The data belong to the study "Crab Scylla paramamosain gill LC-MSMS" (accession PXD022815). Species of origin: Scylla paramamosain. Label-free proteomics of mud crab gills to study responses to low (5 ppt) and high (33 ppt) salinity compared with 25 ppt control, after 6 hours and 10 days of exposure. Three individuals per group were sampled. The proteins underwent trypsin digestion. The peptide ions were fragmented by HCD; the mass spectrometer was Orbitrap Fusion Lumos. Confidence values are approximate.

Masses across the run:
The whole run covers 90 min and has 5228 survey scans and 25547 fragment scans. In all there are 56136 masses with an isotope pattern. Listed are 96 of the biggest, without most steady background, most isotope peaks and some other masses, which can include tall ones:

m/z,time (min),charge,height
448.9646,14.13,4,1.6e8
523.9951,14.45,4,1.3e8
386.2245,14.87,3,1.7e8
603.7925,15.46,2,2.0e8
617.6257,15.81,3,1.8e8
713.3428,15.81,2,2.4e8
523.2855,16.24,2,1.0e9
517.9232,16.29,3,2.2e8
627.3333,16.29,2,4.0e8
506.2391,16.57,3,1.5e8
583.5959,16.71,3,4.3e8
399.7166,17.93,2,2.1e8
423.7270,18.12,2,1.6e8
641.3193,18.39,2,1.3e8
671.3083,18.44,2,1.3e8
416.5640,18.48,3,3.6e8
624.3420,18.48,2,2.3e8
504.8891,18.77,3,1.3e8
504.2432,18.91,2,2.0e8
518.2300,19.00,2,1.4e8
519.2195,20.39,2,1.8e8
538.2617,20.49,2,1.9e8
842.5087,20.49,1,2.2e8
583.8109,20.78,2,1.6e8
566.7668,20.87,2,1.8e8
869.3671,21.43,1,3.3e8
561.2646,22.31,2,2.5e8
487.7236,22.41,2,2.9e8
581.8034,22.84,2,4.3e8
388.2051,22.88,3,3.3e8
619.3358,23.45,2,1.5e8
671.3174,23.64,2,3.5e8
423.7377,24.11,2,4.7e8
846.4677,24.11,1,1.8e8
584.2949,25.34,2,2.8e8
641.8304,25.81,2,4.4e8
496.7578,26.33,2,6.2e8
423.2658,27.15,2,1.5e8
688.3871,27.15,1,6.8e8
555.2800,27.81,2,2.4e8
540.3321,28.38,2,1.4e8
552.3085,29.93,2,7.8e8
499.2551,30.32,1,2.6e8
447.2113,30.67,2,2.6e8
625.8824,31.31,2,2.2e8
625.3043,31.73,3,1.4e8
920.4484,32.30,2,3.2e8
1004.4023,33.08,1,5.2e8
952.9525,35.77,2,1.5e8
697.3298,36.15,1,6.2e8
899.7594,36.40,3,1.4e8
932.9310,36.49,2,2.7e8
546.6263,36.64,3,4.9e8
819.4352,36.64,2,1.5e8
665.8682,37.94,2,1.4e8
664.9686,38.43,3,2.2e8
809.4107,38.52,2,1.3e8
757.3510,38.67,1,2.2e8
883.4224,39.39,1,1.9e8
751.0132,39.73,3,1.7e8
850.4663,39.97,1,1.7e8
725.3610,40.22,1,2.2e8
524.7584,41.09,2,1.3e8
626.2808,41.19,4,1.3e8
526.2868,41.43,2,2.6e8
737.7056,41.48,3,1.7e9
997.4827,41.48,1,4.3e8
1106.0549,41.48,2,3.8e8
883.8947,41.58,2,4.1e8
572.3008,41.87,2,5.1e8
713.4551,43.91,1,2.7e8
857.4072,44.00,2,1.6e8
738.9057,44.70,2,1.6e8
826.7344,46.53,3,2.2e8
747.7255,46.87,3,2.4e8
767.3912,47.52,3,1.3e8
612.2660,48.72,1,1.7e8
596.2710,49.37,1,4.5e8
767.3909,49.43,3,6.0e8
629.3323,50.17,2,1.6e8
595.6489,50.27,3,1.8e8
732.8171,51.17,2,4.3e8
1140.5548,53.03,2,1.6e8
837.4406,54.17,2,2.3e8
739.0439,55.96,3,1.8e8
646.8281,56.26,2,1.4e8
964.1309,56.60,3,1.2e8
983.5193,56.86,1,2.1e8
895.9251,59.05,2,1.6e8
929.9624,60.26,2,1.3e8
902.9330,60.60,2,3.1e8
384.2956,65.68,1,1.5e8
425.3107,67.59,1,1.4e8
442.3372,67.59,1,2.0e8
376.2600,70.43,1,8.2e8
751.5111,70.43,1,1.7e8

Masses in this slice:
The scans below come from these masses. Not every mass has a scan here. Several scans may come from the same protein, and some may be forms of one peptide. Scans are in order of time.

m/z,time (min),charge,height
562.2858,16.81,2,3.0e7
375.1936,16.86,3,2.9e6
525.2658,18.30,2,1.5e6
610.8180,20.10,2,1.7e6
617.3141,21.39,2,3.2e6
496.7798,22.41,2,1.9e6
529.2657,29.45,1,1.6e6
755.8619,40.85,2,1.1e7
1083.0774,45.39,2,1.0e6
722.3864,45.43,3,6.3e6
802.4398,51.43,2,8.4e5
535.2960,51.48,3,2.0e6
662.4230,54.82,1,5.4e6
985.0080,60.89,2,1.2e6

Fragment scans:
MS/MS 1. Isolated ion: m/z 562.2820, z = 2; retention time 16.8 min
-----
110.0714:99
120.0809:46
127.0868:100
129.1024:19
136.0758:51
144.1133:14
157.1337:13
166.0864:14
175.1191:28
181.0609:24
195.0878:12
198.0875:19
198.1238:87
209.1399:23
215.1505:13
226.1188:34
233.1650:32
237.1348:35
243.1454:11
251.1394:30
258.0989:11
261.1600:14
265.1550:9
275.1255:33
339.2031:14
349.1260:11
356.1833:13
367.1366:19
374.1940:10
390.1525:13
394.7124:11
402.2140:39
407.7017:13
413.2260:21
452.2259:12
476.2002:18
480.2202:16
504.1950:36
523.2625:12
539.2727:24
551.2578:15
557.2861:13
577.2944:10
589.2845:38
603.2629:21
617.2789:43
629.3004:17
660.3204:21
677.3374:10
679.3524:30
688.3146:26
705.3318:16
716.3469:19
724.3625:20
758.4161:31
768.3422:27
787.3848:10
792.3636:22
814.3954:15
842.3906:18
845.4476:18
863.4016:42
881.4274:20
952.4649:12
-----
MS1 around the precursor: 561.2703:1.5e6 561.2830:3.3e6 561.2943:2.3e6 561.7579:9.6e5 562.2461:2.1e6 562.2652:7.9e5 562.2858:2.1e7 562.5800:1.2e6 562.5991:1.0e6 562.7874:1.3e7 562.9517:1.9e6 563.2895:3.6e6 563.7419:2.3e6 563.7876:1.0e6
Possible identities:
1) LFAYTDTHR (confidence 95%)
From: Catalase (O3P69_008712, D0EVW7)
Peak assignments:
mz,ion
110.0714,imm(H)
136.0758,imm(Y)
120.0809,imm(F)
863.4016,y7
233.1650,a2
175.1191,y1
792.3636,y6
413.2260,y3
629.3004,y5
261.1600,b2

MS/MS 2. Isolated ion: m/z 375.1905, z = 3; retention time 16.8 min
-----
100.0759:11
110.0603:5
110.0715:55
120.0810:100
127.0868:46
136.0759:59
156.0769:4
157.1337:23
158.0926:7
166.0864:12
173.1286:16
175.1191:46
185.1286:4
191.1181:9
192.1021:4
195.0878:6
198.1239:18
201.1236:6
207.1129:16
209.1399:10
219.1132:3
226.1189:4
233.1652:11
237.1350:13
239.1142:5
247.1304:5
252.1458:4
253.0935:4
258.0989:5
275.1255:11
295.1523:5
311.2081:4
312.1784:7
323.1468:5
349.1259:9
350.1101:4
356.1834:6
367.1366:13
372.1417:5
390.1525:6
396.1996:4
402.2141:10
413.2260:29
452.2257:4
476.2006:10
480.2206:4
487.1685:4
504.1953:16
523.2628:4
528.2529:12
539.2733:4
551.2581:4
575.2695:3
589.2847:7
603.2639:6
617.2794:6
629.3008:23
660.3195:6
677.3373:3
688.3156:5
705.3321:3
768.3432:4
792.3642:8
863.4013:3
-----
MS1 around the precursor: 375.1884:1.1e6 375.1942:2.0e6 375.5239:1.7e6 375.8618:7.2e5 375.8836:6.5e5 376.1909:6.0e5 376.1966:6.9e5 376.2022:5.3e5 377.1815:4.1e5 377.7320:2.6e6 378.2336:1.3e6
The same neutral mass as scan 1, at another charge and at about the same time. Shared peaks include scan 1's y1, y3, y5, y6 and y7.
Possible identities:
1) LFAYTDTHR (confidence 99%)
From: Catalase (O3P69_008712, D0EVW7)
Peak assignments:
mz,ion
120.0810,imm(F)
136.0759,imm(Y)
110.0715,imm(H)
175.1191,y1
413.2260,y3
629.3008,y5
528.2529,y4
233.1652,a2
191.1181,internal-FA-CO
792.3642,y6
158.0926,y1-NH3
312.1784,y2
295.1523,y2-NH3
239.1142,internal-TH
396.1996,y3-NH3
863.4013,y7
219.1132,internal-FA

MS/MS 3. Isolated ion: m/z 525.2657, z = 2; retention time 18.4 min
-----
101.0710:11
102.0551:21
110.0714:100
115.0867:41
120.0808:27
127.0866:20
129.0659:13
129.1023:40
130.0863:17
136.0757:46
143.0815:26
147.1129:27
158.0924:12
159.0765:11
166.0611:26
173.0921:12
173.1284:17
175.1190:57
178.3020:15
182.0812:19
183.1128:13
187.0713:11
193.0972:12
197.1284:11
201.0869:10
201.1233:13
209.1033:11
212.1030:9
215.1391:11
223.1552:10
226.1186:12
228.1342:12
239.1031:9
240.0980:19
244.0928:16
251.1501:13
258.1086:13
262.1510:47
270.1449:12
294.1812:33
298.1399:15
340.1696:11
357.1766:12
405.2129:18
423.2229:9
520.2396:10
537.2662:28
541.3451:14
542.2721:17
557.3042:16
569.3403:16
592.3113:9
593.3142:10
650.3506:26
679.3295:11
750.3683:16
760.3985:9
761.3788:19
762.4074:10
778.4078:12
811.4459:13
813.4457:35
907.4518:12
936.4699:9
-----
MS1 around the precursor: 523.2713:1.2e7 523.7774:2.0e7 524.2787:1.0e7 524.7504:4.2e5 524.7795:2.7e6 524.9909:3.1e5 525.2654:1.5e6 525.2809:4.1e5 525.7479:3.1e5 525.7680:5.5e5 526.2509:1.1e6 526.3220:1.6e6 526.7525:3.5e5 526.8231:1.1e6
Possible identities:
1) AAEQLNEFK (confidence 99%)
From: Catalase (O3P69_008712, D0EVW7)
Peak assignments:
mz,ion
115.0867,a2
129.1023,y1-H2O
294.1812,y2
537.2662,y4
147.1129,y1
120.0808,imm(F)
143.0815,b2
650.3506,y5
102.0551,imm(E)
761.3788,y6-NH3
405.2129,y3-H2O
130.0863,y1-NH3
907.4518,y7
778.4078,y6
357.1766,internal-LNE
101.0710,imm(Q)
520.2396,y4-NH3
423.2229,y3
760.3985,y6-H2O

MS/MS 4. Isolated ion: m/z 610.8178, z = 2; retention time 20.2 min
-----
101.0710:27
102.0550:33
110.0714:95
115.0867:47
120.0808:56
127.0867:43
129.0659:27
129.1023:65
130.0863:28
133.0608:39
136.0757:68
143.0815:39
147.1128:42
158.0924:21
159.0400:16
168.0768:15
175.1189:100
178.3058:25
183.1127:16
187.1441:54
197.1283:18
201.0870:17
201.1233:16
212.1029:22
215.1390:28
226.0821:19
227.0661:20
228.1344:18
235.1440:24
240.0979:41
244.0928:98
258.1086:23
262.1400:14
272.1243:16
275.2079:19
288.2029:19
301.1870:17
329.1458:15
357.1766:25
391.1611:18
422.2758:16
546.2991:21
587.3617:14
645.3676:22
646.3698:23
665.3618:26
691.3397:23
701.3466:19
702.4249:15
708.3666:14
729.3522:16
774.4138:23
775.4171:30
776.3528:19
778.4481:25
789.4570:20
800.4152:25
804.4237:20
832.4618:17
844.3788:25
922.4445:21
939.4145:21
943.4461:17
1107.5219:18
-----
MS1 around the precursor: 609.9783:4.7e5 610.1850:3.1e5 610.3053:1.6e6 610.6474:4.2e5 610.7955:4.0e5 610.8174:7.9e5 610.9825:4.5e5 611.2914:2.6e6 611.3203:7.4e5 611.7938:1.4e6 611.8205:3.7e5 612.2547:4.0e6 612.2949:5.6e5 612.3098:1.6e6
Possible identities: no peptide assigned

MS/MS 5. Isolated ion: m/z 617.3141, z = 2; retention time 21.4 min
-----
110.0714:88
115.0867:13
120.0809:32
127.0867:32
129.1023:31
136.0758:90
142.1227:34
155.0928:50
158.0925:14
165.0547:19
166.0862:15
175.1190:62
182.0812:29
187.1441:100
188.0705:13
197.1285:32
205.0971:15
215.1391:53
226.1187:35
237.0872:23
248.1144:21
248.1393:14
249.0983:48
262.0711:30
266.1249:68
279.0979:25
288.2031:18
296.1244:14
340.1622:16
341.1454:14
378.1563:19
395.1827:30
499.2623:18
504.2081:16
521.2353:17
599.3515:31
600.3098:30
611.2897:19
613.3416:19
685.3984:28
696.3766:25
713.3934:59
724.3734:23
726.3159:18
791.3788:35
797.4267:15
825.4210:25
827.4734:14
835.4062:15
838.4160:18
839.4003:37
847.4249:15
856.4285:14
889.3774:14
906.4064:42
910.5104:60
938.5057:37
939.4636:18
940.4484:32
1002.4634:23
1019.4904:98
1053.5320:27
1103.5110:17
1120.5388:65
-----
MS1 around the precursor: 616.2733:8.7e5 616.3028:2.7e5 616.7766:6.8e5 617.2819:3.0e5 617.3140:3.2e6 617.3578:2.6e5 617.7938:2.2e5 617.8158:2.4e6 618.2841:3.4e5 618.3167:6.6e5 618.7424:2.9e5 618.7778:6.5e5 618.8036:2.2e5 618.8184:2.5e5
Possible identities:
1) ITLDRNPQNY (confidence 99%)
From: Catalase (O3P69_008712, D0EVW7)
Peak assignments:
mz,ion
187.1441,a2
1019.4904,y8
136.0758,imm(Y)
1120.5388,y9
910.5104,a8
713.3934,b6
215.1391,b2
906.4064,y7
938.5057,b8
791.3788,y6
226.1187,internal-PQ
197.1285,b2-H2O
599.3515,b5
182.0812,y1
685.3984,a6
279.0979,y2-NH3
1002.4634,y8-NH3
499.2623,internal-LDRN
521.2353,y4
1103.5110,y9-NH3
340.1622,internal-NPQ
504.2081,y4-NH3
296.1244,y2
889.3774,y7-NH3

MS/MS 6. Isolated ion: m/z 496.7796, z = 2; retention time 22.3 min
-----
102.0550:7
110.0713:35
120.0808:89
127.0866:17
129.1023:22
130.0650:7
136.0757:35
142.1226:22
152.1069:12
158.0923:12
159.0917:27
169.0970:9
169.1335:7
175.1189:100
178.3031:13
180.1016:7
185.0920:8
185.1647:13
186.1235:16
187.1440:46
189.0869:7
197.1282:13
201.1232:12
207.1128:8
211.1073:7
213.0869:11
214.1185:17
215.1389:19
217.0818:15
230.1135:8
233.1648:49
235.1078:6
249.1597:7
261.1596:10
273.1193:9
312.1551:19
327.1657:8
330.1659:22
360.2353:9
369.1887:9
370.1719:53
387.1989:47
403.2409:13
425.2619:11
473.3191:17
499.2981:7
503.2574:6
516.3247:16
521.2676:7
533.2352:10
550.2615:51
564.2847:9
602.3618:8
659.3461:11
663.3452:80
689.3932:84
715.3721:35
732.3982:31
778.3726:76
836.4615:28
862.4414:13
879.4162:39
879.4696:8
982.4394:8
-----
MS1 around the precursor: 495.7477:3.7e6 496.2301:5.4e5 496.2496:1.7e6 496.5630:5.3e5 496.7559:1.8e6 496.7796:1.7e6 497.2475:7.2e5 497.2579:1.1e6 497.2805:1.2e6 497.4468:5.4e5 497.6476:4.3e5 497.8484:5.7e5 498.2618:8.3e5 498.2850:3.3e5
Possible identities:
1) IFSEIGK(carb)R (confidence 80%)
From: Catalase (O3P69_008712, D0EVW7), if the peptide is right
Peak assignments:
mz,ion
175.1189,y1
120.0808,imm(F)
233.1648,a2
715.3721,y6-NH3
732.3982,y6
330.1659,internal-SEI
312.1551,internal-SEI-H2O
516.3247,y4
403.2409,y3
862.4414,y7-NH3
158.0923,y1-NH3
261.1596,b2
879.4696,y7
499.2981,y4-NH3
102.0550,imm(E)

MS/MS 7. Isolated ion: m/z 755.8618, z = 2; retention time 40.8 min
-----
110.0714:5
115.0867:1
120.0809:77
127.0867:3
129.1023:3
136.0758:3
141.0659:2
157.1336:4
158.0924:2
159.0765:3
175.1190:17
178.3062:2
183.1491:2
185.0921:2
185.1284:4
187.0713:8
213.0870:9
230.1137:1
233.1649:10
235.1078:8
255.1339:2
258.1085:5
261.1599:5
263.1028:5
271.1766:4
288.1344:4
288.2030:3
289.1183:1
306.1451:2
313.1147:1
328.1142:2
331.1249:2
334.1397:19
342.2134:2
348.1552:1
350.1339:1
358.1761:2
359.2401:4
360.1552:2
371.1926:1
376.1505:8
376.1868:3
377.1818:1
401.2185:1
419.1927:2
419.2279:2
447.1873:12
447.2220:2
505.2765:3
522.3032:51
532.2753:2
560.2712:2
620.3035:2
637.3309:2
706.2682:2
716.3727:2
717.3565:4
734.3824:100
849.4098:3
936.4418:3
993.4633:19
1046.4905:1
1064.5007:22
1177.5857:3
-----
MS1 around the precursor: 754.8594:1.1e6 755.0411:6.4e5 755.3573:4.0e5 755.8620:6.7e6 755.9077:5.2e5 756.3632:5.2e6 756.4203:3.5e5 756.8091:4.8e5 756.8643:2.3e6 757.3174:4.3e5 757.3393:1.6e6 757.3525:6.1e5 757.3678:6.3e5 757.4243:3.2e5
Possible identities:
1) ADFLAGSDPDYAIR (confidence 99%)
From: Catalase (O3P69_008712, D0EVW7)
Peak assignments:
mz,ion
734.3824,y6
120.0809,imm(F)
522.3032,y4
1064.5007,y10
334.1397,b3
993.4633,y9
175.1190,y1
447.1873,internal-PDYA
233.1649,internal-FL-CO
213.0870,internal-DP
187.0713,b2
376.1505,internal-PDY
235.1078,internal-YA
261.1599,internal-FL
263.1028,internal-DF
717.3565,y6-NH3
185.1284,internal-LA
157.1336,internal-LA-CO
271.1766,y2-NH3
359.2401,y3
136.0758,imm(Y)
1177.5857,y11
505.2765,y4-NH3
288.2030,y2
159.0765,a2
376.1868,internal-DFL
936.4418,y8
849.4098,y7
560.2712,internal-PDYAI
637.3309,y5
620.3035,y5-NH3
306.1451,a3
158.0924,y1-NH3
328.1142,internal-DPD
716.3727,y6-H2O
342.2134,y3-NH3
447.2220,b4
331.1249,internal-AGSD
419.2279,a4
185.0921,internal-DP-CO
350.1339,internal-DYA
1046.4905,y10-H2O

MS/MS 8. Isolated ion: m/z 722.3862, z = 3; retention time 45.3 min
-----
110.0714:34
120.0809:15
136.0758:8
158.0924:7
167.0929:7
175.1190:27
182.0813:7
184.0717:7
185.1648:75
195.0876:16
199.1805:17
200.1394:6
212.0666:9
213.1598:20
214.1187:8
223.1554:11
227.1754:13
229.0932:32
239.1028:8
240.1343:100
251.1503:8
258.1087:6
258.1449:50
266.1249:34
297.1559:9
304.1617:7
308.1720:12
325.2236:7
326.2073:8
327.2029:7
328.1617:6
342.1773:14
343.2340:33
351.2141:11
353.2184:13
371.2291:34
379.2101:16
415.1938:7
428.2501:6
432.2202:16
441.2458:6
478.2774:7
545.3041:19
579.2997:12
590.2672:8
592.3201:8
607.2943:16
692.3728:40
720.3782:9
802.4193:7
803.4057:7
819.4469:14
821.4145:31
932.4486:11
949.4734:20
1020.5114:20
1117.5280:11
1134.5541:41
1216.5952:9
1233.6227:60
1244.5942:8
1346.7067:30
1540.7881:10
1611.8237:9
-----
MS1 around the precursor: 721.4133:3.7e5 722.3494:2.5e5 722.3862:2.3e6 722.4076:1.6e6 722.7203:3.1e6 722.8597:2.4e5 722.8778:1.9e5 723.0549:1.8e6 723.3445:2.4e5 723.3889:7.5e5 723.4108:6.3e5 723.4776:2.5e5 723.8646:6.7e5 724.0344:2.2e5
Possible identities:
1) LVNNIAGHIVNAQEFLQER (confidence 99%)
From: Catalase (O3P69_008712, D0EVW7)
Peak assignments:
mz,ion
185.1648,a2
1233.6227,y10
1134.5541,y9
692.3728,y5
110.0714,imm(H)
266.1249,internal-AGH
229.0932,internal-NN
821.4145,y6
1346.7067,y11
175.1190,y1
1020.5114,y8
213.1598,b2
949.4734,y7
545.3041,y4
195.0876,internal-GH
379.2101,internal-IAGH
432.2202,y3
120.0809,imm(F)
342.1773,internal-NNI
819.4469,b8
308.1720,internal-GHI
223.1554,internal-HI-CO
1117.5280,y9-NH3
932.4486,y7-NH3
1540.7881,y13
1611.8237,y14
1216.5952,y10-NH3
214.1187,internal-VN
251.1503,internal-HI
802.4193,b8-NH3
304.1617,y2
158.0924,y1-NH3
327.2029,b3
167.0929,internal-GH-CO
415.1938,y3-NH3
803.4057,y6-H2O
328.1617,internal-VNN
441.2458,b4
258.1087,internal-QE

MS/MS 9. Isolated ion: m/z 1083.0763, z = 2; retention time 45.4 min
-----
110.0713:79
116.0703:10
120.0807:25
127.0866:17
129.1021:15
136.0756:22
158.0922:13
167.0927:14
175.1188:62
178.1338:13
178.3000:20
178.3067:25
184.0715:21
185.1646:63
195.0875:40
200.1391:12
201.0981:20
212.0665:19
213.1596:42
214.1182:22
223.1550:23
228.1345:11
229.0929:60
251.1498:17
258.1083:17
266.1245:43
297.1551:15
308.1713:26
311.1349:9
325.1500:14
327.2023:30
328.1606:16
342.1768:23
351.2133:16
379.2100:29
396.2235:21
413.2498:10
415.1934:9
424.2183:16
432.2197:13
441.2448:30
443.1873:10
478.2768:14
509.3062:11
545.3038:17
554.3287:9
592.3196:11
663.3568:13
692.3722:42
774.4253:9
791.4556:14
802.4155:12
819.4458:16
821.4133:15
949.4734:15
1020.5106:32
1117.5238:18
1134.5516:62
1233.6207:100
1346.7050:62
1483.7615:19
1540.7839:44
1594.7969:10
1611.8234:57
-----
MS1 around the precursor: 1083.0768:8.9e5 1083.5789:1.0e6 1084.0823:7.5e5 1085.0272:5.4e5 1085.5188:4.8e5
The same neutral mass as scan 8, at another charge and at about the same time. The peaks in common include that scan's y6, y7, y8, y9, y10, y11, y13 and y14.
Possible identities:
1) LVNNIAGHIVNAQEFLQER (confidence 99%)
From: Catalase (O3P69_008712, D0EVW7)
Peak assignments:
mz,ion
1233.6207,y10
110.0713,imm(H)
185.1646,a2
1134.5516,y9
175.1188,y1
1346.7050,y11
229.0929,internal-NN
1611.8234,y14
1540.7839,y13
266.1245,internal-AGH
213.1596,b2
692.3722,y5
195.0875,internal-GH
1020.5106,y8
327.2023,b3
441.2448,b4
379.2100,internal-IAGH
308.1713,internal-GHI
120.0807,imm(F)
342.1768,internal-NNI
223.1550,internal-HI-CO
214.1182,internal-VN
201.0981,internal-NN-CO
1483.7615,y12
1117.5238,y9-NH3
545.3038,y4
251.1498,internal-HI
258.1083,internal-QE
328.1606,internal-VNN
819.4458,b8
424.2183,b4-NH3
821.4133,y6
949.4734,y7
167.0927,internal-GH-CO
791.4556,a8
158.0922,y1-NH3
432.2197,y3
200.1391,internal-NI-CO
802.4155,b8-NH3
228.1345,internal-NI
443.1873,internal-NAQE
413.2498,a4
1594.7969,y14-NH3
554.3287,b5
415.1934,y3-NH3

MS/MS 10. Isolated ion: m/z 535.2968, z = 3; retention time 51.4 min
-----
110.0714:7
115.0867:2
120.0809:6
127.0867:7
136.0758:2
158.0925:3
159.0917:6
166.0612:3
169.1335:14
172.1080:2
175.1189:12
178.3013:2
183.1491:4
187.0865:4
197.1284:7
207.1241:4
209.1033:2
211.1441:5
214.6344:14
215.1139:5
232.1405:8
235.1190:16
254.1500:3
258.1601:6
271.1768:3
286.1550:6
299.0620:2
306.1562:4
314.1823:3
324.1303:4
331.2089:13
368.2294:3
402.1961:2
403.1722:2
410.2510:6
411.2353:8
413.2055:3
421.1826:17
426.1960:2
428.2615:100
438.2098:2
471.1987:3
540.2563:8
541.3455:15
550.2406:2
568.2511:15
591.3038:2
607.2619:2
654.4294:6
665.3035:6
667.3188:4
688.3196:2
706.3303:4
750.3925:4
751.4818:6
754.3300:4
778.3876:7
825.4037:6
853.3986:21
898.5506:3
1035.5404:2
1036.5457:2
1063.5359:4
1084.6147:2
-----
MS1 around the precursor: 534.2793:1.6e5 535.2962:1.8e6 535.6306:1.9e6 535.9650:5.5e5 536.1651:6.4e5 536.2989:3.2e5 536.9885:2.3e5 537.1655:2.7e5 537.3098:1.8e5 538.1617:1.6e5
Possible identities:
1) VWPHADFPLIPVGR (confidence 99%)
From: Catalase (O3P69_008712, D0EVW7)
Peak assignments:
mz,ion
428.2615,y4
853.3986,b7
421.1826,internal-PHAD
235.1190,internal-PH
541.3455,y5
568.2511,internal-PHADF
169.1335,internal-PV-CO
214.6344,y4++
331.2089,y3
175.1189,y1
411.2353,y4-NH3
232.1405,y2
197.1284,internal-PV
110.0714,imm(H)
410.2510,y4-H2O
825.4037,a7
654.4294,y6
751.4818,y7
159.0917,imm(W)
120.0809,imm(F)
258.1601,a2
286.1550,b2
665.3035,internal-PHADFP
215.1139,y2-NH3
211.1441,internal-PL
706.3303,b6
306.1562,internal-PHA
183.1491,internal-PL-CO
324.1303,internal-HAD
207.1241,internal-PH-CO
1063.5359,b9
898.5506,y8
158.0925,y1-NH3
471.1987,internal-HADF
271.1768,y5++
254.1500,internal-PVG
314.1823,y3-NH3
1084.6147,y10
688.3196,b6-H2O
1036.5457,a9 isotope
1035.5404,a9
591.3038,b5
209.1033,internal-HA

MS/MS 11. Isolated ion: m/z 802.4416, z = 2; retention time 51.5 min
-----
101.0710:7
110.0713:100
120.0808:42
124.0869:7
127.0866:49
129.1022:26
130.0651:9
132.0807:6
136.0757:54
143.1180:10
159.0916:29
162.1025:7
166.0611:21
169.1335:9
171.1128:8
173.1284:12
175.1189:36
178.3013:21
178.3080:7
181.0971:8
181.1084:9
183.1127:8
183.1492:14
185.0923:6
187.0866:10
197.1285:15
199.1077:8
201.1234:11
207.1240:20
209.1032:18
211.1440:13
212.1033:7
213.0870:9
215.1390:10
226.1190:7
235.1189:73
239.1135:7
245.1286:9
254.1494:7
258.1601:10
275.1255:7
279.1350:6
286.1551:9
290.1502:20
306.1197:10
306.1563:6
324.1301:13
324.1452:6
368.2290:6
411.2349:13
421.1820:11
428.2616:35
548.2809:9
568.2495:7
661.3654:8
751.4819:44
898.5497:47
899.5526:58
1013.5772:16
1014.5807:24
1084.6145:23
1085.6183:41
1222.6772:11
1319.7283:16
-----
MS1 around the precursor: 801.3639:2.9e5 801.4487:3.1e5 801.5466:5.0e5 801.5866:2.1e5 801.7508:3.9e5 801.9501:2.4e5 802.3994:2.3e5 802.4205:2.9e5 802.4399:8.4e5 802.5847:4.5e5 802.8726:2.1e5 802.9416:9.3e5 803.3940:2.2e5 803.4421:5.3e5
The same neutral mass as scan 10, at another charge and at about the same time. The peaks in common include scan 10's b2, y1, y4, y7, y8 and y10.
Possible identities:
1) VWPHADFPLIPVGR (confidence 99%)
From: Catalase (O3P69_008712, D0EVW7)
Peak assignments:
mz,ion
110.0713,imm(H)
898.5497,y8
751.4819,y7
120.0808,imm(F)
175.1189,y1
428.2616,y4
159.0916,imm(W)
1084.6145,y10
1013.5772,y9
324.1301,internal-HAD
411.2349,y4-NH3
421.1820,internal-PHAD
258.1601,a2
286.1551,b2
568.2495,internal-PHADF
254.1494,internal-PVG
306.1563,internal-PHA

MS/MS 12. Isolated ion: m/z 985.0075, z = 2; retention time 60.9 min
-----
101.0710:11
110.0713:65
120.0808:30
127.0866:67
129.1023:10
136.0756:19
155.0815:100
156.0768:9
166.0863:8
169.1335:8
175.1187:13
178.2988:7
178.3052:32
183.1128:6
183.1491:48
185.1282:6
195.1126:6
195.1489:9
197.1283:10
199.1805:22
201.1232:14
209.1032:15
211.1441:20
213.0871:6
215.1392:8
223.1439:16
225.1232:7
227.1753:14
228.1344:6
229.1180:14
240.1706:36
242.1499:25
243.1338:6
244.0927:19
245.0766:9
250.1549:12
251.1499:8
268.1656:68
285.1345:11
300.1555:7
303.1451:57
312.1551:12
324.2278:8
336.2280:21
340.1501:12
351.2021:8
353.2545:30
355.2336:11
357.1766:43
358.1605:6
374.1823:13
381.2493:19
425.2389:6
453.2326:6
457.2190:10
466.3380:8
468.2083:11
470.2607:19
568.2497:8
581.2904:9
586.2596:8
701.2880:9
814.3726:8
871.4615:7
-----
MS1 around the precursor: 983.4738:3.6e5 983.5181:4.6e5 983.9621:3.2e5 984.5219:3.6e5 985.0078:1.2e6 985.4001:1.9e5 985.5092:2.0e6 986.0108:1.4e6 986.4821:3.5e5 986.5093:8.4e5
Possible identities:
1) GPILLQDIQLLDEM(ox)AHF (confidence 35%)
From: Catalase (O3P69_008712, D0EVW7), if the peptide is right
Peak assignments:
mz,ion
155.0815,b2
268.1656,b3
127.0866,a2
110.0713,imm(H)
303.1451,y2
183.1491,internal-PI-CO
357.1766,internal-LQD
240.1706,a3
120.0808,imm(F)
353.2545,a4
242.1499,internal-LQ
199.1805,internal-IL-CO
211.1441,internal-PI
381.2493,b4
470.2607,internal-LLQD
244.0927,internal-QD
209.1032,internal-AH
229.1180,internal-DI
227.1753,internal-IL
201.1232,internal-DI-CO
374.1823,y3
250.1549,b3-H2O
340.1501,internal-LDE-H2O
101.0710,imm(Q)
285.1345,y2-H2O
355.2336,internal-LLQ
457.2190,y4-CH4SO
701.2880,y6-CH4SO
245.0766,internal-DE
586.2596,y5-CH4SO
324.2278,internal-PIL
166.0863,y1
814.3726,y7-CH4SO
358.1605,internal-LDE

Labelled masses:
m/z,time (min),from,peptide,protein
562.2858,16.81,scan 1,LFAYTDTHR,Catalase (D0EVW7)
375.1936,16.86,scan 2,LFAYTDTHR,Catalase (D0EVW7)
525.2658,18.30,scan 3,AAEQLNEFK,Catalase (D0EVW7)
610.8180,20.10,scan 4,unknown,-
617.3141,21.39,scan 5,ITLDRNPQNY,Catalase (D0EVW7)
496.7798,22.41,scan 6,IFSEIGK(carb)R (uncertain),"Catalase (D0EVW7), if the peptide is right"
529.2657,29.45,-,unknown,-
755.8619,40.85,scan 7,ADFLAGSDPDYAIR,Catalase (D0EVW7)
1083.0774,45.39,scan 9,LVNNIAGHIVNAQEFLQER,Catalase (D0EVW7)
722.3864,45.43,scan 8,LVNNIAGHIVNAQEFLQER,Catalase (D0EVW7)
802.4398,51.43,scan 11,VWPHADFPLIPVGR,Catalase (D0EVW7)
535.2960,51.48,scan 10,VWPHADFPLIPVGR,Catalase (D0EVW7)
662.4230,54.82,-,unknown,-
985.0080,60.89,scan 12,GPILLQDIQLLDEM(ox)AHF (only a guess),"Catalase (D0EVW7), if the peptide is right"

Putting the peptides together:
- Scans 1, 2, 3, 5, 7, 8, 9, 10 and 11: 6 peptides of Catalase (O3P69_008712, D0EVW7). These scans cover residues 6-14, 246-259, 298-321, 351-359 and 455-473 of its 517 residues. Scans 6 and 12 may belong here too.